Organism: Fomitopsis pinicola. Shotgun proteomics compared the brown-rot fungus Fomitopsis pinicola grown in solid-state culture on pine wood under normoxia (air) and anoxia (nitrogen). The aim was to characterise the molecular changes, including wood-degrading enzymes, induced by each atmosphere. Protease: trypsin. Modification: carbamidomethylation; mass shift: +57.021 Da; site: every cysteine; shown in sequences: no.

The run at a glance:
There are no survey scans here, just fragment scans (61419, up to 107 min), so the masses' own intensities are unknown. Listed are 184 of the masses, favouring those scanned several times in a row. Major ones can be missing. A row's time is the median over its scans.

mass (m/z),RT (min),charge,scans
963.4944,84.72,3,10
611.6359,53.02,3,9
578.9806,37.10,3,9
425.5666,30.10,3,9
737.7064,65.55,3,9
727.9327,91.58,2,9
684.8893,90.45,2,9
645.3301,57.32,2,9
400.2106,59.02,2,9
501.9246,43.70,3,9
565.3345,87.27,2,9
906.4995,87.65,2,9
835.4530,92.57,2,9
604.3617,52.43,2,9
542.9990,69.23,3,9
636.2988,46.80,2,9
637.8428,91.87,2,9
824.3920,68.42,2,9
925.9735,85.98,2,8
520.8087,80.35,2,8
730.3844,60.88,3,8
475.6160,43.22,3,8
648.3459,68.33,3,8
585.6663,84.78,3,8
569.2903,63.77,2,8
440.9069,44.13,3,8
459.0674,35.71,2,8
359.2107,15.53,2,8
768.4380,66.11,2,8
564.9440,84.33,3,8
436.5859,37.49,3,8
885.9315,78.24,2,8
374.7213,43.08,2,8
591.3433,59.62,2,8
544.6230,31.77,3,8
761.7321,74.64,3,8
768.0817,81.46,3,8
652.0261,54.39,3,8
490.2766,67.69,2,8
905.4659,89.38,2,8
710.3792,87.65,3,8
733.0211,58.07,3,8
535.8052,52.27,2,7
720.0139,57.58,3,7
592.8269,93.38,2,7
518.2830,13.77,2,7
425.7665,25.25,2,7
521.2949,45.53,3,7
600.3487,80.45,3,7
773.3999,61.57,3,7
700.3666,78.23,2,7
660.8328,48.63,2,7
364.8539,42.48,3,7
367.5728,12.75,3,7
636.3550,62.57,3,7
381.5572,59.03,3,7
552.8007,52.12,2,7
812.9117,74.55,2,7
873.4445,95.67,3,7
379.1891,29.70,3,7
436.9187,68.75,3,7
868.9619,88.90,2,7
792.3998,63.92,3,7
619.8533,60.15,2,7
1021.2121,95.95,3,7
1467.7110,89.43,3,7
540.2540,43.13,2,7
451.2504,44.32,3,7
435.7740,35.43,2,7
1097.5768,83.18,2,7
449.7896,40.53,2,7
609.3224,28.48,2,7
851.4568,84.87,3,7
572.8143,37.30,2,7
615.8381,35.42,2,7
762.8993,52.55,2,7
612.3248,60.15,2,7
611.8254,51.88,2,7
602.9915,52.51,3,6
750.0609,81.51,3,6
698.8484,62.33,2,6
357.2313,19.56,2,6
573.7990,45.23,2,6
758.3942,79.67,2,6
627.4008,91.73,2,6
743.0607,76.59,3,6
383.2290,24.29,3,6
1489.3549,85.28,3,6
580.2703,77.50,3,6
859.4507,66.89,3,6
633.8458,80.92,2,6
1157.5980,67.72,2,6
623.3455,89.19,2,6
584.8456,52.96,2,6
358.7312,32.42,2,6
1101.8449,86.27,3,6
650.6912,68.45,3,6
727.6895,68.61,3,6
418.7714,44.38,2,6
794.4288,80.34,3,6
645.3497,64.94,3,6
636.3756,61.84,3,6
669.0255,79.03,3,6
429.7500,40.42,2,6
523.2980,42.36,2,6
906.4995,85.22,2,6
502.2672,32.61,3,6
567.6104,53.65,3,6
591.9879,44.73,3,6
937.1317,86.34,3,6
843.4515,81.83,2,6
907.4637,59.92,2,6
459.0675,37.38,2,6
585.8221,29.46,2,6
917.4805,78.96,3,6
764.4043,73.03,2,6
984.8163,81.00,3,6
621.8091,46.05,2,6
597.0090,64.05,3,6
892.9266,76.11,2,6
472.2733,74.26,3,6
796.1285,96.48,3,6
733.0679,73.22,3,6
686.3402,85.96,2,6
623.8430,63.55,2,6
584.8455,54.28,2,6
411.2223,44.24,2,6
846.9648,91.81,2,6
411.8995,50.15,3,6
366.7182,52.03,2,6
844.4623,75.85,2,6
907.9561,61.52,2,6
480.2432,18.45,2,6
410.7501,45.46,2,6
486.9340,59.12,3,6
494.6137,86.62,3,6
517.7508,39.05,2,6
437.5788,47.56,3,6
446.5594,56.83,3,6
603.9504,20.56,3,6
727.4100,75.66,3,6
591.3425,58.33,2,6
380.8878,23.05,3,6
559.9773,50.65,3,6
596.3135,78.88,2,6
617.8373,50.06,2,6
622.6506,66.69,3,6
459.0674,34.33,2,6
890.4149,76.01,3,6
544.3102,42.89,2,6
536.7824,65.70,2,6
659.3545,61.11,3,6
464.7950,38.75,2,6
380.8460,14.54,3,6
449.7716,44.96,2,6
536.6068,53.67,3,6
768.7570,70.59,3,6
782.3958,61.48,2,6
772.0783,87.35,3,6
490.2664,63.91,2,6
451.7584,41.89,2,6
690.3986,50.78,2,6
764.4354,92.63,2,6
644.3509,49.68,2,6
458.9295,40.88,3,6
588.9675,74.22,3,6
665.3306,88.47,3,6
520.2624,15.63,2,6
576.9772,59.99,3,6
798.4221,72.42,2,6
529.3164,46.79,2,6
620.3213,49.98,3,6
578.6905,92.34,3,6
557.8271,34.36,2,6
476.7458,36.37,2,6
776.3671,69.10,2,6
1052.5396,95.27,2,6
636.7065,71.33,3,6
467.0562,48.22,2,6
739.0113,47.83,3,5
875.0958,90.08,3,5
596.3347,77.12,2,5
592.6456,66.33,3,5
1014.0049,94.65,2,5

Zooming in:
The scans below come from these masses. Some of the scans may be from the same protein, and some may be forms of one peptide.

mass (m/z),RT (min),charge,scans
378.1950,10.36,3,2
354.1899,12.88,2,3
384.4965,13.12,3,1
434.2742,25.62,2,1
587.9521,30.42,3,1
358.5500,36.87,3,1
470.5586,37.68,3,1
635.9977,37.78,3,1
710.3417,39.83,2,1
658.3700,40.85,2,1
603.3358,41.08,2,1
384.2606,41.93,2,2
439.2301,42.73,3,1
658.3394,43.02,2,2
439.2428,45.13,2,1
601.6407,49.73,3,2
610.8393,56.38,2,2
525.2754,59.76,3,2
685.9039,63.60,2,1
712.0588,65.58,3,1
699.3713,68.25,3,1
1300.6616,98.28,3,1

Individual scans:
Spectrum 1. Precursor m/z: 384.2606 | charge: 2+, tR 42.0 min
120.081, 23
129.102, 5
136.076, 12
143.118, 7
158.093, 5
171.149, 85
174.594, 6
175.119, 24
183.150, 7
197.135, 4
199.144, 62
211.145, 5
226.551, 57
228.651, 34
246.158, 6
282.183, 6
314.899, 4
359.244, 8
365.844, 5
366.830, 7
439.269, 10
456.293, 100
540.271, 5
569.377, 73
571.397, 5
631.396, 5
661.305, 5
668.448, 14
Fragment ions: 158.093 = y1-NH3 | 171.149 = a2 | 175.119 = y1 | 183.150 = int(LP-CO) | 199.144 = b2 | 211.145 = int(LP) | 228.651 = y4++ | 246.158 = y2 | 282.183 = int(PIA) | 359.244 = y3 | 439.269 = y4-NH3 | 456.293 = y4 | 569.377 = y5 | 668.448 = y6
Peptide: VVLPIAR (99%)

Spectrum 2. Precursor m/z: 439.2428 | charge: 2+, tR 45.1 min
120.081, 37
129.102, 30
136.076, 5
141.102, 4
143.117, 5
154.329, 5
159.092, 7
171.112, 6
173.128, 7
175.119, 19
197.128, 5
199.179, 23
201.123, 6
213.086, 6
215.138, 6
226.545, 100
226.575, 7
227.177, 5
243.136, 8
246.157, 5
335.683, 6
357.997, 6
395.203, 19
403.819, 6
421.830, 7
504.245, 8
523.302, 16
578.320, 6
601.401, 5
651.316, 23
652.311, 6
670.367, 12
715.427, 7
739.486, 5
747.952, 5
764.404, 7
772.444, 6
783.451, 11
Fragment ions: 120.081 = immonium F | 175.119 = y1 | 199.179 = a2 | 227.177 = b2 | 246.157 = y2 | 504.245 = y4 | 651.316 = y5 | 764.404 = y6
Peptide: LLFEEAR (80%)

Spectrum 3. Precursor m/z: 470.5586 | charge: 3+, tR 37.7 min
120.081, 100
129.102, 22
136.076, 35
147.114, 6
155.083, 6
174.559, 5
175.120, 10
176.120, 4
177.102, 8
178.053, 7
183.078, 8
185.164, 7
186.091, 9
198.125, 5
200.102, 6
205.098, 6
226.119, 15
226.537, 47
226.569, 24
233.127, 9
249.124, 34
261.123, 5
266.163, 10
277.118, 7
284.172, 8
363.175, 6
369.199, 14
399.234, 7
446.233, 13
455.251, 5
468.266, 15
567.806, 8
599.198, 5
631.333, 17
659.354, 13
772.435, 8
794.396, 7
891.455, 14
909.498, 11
Fragment ions: 120.081 = immonium F | 136.076 = immonium Y | 175.120 = y1 | 177.102 = int(GF-CO) | 183.078 = b2-NH3 | 200.102 = b2 | 205.098 = int(GF) | 233.127 = int(PY-CO) | 261.123 = int(PY) | 369.199 = y3 | 446.233 = y7++ | 468.266 = y4 | 631.333 = y5 | 794.396 = y6 | 891.455 = y7
Peptide: AQGFDPYYVGHR (99%)

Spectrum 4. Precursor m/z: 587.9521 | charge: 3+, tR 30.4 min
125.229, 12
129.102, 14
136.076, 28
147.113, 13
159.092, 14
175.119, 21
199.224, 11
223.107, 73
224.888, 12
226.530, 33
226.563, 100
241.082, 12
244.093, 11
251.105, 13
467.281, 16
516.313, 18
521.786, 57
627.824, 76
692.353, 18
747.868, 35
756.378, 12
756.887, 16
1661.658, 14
Fragment ions: 136.076 = immonium Y | 175.119 = y1 | 223.107 = a2 | 251.105 = b2 | 521.786 = y9++ | 627.824 = y11++ | 692.353 = y12++ | 747.868 = y13-NH3++ | 756.378 = y13++ | 756.887 = y13++ iso1
Peptide: SYQEPDSPLVERGER (90%)

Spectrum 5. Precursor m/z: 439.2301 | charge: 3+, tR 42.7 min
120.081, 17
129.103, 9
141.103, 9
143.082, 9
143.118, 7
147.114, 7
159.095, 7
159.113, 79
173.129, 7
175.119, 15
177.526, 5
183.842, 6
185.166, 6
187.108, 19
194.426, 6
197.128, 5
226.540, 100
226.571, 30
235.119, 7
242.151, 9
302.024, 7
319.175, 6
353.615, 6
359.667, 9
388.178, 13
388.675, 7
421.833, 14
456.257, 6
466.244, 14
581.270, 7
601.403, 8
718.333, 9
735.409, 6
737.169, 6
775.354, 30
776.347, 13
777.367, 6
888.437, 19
Fragment ions: 120.081 = immonium F | 143.082 = int(AA) | 159.113 = a2 | 175.119 = y1 | 187.108 = b2 | 242.151 = int(VAA) | 319.175 = y3 | 359.667 = y6++ | 388.178 = y7++ | 466.244 = y4 | 581.270 = y5 | 718.333 = y6 | 735.409 = b8 | 775.354 = y7 | 888.437 = y8
Peptide: SVAAVIGHDFGSR (99%)

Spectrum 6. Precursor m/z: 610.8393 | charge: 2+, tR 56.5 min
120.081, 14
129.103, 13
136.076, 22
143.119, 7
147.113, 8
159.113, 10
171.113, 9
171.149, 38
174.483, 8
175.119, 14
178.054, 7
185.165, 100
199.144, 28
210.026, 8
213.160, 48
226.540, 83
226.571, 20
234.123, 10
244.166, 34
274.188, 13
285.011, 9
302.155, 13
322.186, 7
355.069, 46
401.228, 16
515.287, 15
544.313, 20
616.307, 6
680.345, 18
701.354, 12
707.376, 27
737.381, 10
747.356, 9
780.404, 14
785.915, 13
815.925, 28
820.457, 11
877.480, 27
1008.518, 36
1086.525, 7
Fragment ions: 129.103 = y1-H2O | 136.076 = immonium Y | 143.119 = int(GL-CO) | 147.113 = y1 | 171.113 = int(GL) | 185.165 = a2 | 213.160 = b2 | 244.166 = y2 | 302.155 = int(MGL) | 401.228 = b4 | 544.313 = y6 | 707.376 = y7 | 820.457 = y8 | 877.480 = y9 | 1008.518 = y10
Peptide: IVMGLYGGSVPK (99%)

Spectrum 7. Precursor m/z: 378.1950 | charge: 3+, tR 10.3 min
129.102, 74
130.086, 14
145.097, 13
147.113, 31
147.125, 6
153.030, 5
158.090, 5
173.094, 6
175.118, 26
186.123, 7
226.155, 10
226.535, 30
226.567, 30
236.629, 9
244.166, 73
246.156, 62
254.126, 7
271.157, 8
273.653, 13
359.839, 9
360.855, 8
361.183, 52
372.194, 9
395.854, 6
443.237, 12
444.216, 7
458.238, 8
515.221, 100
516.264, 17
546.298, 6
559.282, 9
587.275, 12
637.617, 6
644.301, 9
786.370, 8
Fragment ions: 145.097 = a2 | 158.090 = y1-NH3 | 173.094 = b2 | 175.118 = y1 | 236.629 = y4-NH3++ | 246.156 = y2 | 273.653 = y5++ | 361.183 = y3 | 372.194 = precursor-H2O+++ | 444.216 = b8++ | 458.238 = b4 | 516.264 = y9++ | 546.298 = y5 | 559.282 = a5 | 587.275 = b5 | 644.301 = b6 | 786.370 = y7-H2O
Peptide: TAREEGKDAR (99%)

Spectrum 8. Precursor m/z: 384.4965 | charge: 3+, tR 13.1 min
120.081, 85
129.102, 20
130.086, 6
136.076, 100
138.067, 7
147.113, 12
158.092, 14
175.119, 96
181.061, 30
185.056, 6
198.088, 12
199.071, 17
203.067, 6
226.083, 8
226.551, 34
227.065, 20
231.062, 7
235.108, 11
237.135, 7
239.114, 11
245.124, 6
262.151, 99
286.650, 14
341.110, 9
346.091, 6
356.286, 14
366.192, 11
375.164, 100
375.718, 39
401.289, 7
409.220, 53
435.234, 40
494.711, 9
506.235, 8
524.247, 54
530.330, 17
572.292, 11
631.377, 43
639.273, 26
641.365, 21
Fragment ions: 136.076 = immonium Y | 158.092 = y1-NH3 | 175.119 = y1 | 286.650 = y4++ | 346.091 = int(DDD) | 435.234 = y3 | 494.711 = y8++ | 572.292 = y4
Peptide: YDDDAHPYR (99%)

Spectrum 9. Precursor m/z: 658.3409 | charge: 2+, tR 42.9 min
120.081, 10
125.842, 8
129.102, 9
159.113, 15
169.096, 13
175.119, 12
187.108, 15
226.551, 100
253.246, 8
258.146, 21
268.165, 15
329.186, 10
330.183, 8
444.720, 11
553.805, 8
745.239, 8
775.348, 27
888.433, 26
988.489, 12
Same neutral mass as scan 5, at another charge and at about the same time. The peaks in common include scan 5's b2, y1, y7 and y8.
Fragment ions: 120.081 = immonium F | 159.113 = a2 | 169.096 = b2-H2O | 175.119 = y1 | 187.108 = b2 | 258.146 = b3 | 329.186 = b4 | 444.720 = y8++ | 775.348 = y7 | 888.433 = y8
Peptide: SVAAVIGHDFGSR (99%)

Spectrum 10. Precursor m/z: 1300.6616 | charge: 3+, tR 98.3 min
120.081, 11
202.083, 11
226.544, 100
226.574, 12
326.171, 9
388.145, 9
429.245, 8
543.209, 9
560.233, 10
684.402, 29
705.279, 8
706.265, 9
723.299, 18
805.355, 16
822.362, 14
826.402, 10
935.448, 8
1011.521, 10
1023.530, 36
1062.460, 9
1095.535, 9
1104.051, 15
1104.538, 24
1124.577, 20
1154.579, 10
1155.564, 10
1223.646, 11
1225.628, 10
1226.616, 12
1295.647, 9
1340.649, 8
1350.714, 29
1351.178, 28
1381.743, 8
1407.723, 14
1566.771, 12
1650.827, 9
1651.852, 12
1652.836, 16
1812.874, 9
Fragment ions: 684.402 = y6 | 1011.521 = b9 | 1124.577 = b10 | 1223.646 = b11 | 1650.827 = y15
Peptide: SDRPLEDVVIVECGELPIDLPVDEQGNQVPLRGEL (60%)

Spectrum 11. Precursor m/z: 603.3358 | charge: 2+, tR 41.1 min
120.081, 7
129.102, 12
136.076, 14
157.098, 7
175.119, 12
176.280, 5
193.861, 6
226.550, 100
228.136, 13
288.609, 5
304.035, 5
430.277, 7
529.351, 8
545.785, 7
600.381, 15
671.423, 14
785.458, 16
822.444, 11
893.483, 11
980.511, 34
Fragment ions: 129.102 = a2 | 136.076 = immonium Y | 157.098 = b2 | 175.119 = y1 | 430.277 = y4 | 529.351 = y5 | 600.381 = y6 | 671.423 = y7 | 785.458 = y8
Peptide: VGTYNAAVLAAR (99%)

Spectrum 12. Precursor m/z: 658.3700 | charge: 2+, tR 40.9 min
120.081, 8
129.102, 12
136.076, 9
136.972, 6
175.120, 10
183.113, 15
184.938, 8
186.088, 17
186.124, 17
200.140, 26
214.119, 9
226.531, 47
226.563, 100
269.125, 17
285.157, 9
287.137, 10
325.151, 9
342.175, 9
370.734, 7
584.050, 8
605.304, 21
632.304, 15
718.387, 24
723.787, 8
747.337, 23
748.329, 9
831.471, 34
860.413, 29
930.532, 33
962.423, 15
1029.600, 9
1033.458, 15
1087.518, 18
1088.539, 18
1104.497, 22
Fragment ions: 175.120 = y1 | 186.088 = b2 | 269.125 = b3-H2O | 287.137 = b3 | 605.304 = y7 | 718.387 = y8 | 831.471 = y9 | 930.532 = y10 | 1029.600 = y11
Peptide: GQTVVIIGTGASGR (99%)

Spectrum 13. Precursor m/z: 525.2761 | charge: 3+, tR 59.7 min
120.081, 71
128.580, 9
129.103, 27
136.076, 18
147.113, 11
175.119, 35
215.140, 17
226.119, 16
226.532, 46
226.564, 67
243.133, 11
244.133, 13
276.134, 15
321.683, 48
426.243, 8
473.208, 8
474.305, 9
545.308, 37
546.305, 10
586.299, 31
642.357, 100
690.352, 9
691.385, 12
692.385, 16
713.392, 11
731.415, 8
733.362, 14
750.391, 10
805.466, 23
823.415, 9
Fragment ions: 120.081 = immonium F | 175.119 = y1 | 215.140 = int(LE-CO) | 226.119 = b2-H2O | 243.133 = int(LE) | 244.133 = b2 | 276.134 = int(FQ) | 321.683 = y6++ | 545.308 = y5 | 586.299 = b5 | 642.357 = y6 | 713.392 = y7 | 733.362 = b6
Peptide: KDWGVFQAPGALER (99%)

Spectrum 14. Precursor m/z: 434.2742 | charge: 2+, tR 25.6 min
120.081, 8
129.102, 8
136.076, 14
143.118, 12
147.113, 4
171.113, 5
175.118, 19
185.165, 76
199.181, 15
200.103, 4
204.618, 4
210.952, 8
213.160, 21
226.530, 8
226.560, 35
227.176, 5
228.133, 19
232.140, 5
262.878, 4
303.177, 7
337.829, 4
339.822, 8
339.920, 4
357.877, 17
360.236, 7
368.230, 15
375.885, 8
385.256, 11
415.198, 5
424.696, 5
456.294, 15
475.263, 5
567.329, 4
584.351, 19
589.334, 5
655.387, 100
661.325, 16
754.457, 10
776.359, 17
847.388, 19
Fragment ions: 143.118 = int(VA-CO) | 171.113 = int(VA) | 175.118 = y1 | 185.165 = a2 | 200.103 = int(AQ) | 213.160 = b2 | 368.230 = y3-NH3 | 385.256 = y3 | 456.294 = y4 | 567.329 = y5-NH3 | 584.351 = y5 | 655.387 = y6 | 754.457 = y7
Peptide: LVAQAPIR (99%)

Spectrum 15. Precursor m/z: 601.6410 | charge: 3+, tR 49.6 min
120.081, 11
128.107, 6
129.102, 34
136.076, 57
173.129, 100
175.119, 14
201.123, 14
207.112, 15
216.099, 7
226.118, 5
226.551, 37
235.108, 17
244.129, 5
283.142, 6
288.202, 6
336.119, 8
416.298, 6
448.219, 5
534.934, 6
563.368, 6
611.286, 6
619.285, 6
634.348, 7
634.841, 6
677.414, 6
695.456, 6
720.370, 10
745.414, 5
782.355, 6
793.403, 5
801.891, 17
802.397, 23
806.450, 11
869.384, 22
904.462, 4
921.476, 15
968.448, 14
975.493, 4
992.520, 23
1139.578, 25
Fragment ions: 120.081 = immonium F | 136.076 = immonium Y | 173.129 = a2 | 175.119 = y1 | 201.123 = b2 | 244.129 = int(DK) | 288.202 = y2 | 336.119 = int(YGD) | 416.298 = y3 | 448.219 = int(GDKF) | 534.934 = y13+++ | 563.368 = y4 | 634.348 = y10++ | 677.414 = y5 | 720.370 = y12++ | 793.403 = b7-H2O | 801.891 = y13++ | 802.397 = y13++ iso1 | 806.450 = y6 | 904.462 = y7-NH3 | 921.476 = y7 | 975.493 = y8-NH3 | 992.520 = y8 | 1139.578 = y9
Peptide: SIYGDKFADENFKLR (99%)

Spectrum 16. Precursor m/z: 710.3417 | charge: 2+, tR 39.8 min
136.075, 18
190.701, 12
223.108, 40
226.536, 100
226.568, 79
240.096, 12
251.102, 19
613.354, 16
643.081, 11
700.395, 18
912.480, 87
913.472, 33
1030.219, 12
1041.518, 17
Fragment ions: 136.075 = immonium Y | 223.108 = a2 | 251.102 = b2 | 700.395 = y6 | 912.480 = y8 | 1041.518 = y9
Peptide: SYQEPDSPLVER (90%)

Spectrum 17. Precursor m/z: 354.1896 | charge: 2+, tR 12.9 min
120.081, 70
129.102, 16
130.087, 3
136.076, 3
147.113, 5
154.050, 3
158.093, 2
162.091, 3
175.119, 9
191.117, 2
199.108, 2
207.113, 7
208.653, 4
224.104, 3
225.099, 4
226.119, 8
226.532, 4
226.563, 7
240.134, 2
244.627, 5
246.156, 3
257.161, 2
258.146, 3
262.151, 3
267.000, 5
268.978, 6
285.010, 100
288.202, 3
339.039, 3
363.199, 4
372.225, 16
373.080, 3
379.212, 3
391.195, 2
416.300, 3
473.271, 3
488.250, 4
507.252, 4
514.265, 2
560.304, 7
Fragment ions: none made
Peptide: unidentified

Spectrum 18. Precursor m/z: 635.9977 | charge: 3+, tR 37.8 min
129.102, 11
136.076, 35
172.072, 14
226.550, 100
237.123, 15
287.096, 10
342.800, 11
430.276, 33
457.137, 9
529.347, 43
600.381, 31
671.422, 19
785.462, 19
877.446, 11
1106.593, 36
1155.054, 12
Relative to scan 11, the neutral mass is about 700.31 Da heavier. Recurring here: that scan's y4, y5, y6, y7 and y8.
Fragment ions: 136.076 = immonium Y | 172.072 = b2 | 287.096 = b3 | 430.276 = y4 | 529.347 = y5 | 600.381 = y6 | 671.422 = y7 | 785.462 = y8 | 1106.593 = y11
Peptide: NGDTANKVGTYNAAVLAAR (90%)

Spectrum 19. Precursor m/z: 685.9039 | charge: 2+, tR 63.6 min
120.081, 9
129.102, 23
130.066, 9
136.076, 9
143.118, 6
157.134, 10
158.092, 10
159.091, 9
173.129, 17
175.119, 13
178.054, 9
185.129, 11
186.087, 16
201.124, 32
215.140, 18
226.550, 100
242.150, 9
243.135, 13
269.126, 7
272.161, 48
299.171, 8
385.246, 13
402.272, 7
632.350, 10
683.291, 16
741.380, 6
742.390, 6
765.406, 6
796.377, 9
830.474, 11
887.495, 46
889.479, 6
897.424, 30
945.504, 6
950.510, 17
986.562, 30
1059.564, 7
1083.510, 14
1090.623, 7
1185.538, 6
Fragment ions: 129.102 = y1-H2O | 173.129 = a2 | 201.124 = b2 | 242.150 = int(GLA) | 272.161 = b3 | 299.171 = int(GGLA) | 385.246 = b4 | 402.272 = y4 | 830.474 = y10 | 887.495 = y11 | 986.562 = y12
Peptide: SIAIVGGGSGGLAALK (90%)
Likely also present: NATWTLSNFCR [z=2] - 175.119 = y1 | 186.087 = b2 | 683.291 = y5 | 796.377 = y6 | 897.424 = y7 | 1083.510 = y8

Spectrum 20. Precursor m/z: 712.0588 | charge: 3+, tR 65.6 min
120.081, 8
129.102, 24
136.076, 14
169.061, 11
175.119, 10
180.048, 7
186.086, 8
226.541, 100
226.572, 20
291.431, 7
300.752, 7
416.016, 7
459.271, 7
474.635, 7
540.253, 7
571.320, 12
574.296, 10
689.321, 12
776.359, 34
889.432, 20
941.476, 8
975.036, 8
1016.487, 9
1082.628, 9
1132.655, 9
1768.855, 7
Fragment ions: 169.061 = b2-NH3 | 175.119 = y1 | 186.086 = b2 | 459.271 = y4 | 574.296 = y5 | 689.321 = y6 | 776.359 = y7 | 889.432 = y8 | 975.036 = y18++ | 1132.655 = b11
Peptide: GQPSRPLPTVVLLSDDVANR (90%)

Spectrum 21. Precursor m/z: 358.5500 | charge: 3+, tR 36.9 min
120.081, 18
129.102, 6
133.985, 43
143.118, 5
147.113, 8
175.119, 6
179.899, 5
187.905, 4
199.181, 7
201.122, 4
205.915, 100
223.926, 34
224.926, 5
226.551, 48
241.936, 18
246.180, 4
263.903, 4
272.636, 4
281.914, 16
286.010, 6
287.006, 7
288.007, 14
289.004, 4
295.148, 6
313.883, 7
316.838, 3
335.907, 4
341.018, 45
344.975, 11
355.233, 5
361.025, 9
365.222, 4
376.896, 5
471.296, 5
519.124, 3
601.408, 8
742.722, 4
Fragment ions: none made
Peptide: unassigned

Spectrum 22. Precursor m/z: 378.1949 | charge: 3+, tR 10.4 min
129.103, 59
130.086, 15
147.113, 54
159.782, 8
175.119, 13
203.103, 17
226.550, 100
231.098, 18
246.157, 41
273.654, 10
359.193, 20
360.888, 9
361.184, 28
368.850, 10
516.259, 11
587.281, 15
Same precursor as scan 7 and at about the same time. Recurring here: scan 7's b5, y1, y2, y3 and y5++.
Fragment ions: 175.119 = y1 | 246.157 = y2 | 273.654 = y5++ | 361.184 = y3 | 587.281 = b5
Peptide: TAREEGKDAR (99%)

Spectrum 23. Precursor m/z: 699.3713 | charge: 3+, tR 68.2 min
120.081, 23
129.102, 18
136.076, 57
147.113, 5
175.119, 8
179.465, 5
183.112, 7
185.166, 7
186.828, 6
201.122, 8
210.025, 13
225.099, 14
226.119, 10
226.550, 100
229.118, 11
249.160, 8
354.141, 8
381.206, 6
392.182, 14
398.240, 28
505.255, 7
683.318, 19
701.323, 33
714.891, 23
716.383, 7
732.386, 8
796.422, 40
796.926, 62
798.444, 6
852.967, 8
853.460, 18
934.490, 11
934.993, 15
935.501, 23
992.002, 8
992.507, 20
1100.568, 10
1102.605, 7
Fragment ions: 136.076 = immonium Y | 175.119 = y1 | 201.122 = a2 | 229.118 = b2 | 392.182 = b3 | 398.240 = int(AVNL) | 505.255 = y5 | 714.891 = y14++ | 732.386 = y7 | 796.422 = b14++ | 796.926 = b14++ iso1 | 852.967 = y16++ | 934.490 = y17++ | 934.993 = y17++ iso1 | 935.501 = y17++ iso2 | 992.002 = y18++ | 1100.568 = y11
Peptide: LN[Deamidated]YLYTARPTAVNLGAAMR (90%)

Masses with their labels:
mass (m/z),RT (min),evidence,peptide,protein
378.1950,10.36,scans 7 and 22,TAREEGKDAR,MRI1
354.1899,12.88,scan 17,unknown,-
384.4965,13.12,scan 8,YDDDAHPYR,AB hydrolase-1 domain-containing protein (S8EWU6)
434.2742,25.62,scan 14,LVAQAPIR,AB hydrolase-1 domain-containing protein (S8EWU6)
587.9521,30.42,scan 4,SYQEPDSPLVERGER,Uncharacterized protein (S8E9S0)
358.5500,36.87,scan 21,unknown,-
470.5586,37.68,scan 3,AQGFDPYYVGHR,FAD/NAD-binding domain-containing protein (S8FFS6)
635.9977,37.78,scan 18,NGDTANKVGTYNAAVLAAR,MRI1
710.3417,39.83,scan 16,SYQEPDSPLVER,Uncharacterized protein (S8E9S0)
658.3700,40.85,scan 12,GQTVVIIGTGASGR,FAD/NAD-binding domain-containing protein (S8FFS6)
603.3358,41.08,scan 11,VGTYNAAVLAAR,MRI1
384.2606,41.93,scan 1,VVLPIAR,AB hydrolase-1 domain-containing protein (S8EWU6)
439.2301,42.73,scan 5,SVAAVIGHDFGSR,AB hydrolase-1 domain-containing protein (S8EWU6)
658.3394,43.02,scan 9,SVAAVIGHDFGSR,AB hydrolase-1 domain-containing protein (S8EWU6)
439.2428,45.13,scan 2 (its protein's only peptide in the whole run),LLFEEAR (uncertain),"AAA-domain-containing protein (A0A165UAB7), if the peptide is right (rests on one peptide)"
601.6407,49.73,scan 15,SIYGDKFADENFKLR,Peptidyl-prolyl cis-trans isomerase (S8G408)
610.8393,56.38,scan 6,IVMGLYGGSVPK,Peptidyl-prolyl cis-trans isomerase (S8G408)
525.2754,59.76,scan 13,KDWGVFQAPGALER,AB hydrolase-1 domain-containing protein (S8EWU6)
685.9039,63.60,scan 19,SIAIVGGGSGGLAALK,FAD/NAD-binding domain-containing protein (S8FFS6)
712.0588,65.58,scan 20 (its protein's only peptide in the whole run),GQPSRPLPTVVLLSDDVANR,Ribosomal RNA-processing protein 44 (S8FNU5) (rests on one peptide)
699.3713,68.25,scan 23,LN[Deamidated]YLYTARPTAVNLGAAMR,MRI1
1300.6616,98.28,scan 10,SDRPLEDVVIVECGELPIDLPVDEQGNQVPLRGEL (uncertain),"Peptidyl-prolyl cis-trans isomerase (S8G408), if the peptide is right"

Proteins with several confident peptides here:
- Scans 1, 5, 8, 9, 13 and 14: 5 peptides of AB hydrolase-1 domain-containing protein (FOMPIDRAFT_93907, S8EWU6, Fomitopsis schrenkii). These scans cover residues 50-56, 76-92, 111-123 and 327-340 of its 390 residues.
- Scans 3, 12 and 19: 3 peptides of FAD/NAD-binding domain-containing protein (FOMPIDRAFT_142480, S8FFS6, Fomitopsis schrenkii). These scans cover residues 6-21, 211-224 and 394-405 of its 510 residues.
- Scans 4 and 16: 2 peptides of Uncharacterized protein (FOMPIDRAFT_1036173, S8E9S0, Fomitopsis schrenkii). These scans cover residues 315-329 of its 341 residues.
- Scans 6 and 15: 2 peptides of Peptidyl-prolyl cis-trans isomerase (FOMPIDRAFT_1013814, S8G408, Fomitopsis schrenkii). These scans cover residues 51-62 and 116-130 of its 223 residues. Scan 10 may belong here too.
- Scans 7, 11, 18, 22 and 23: 4 peptides of Methylthioribose-1-phosphate isomerase (MRI1, S8DYY0, Fomitopsis schrenkii). These scans cover residues 90-108, 116-125 and 262-280 of its 385 residues.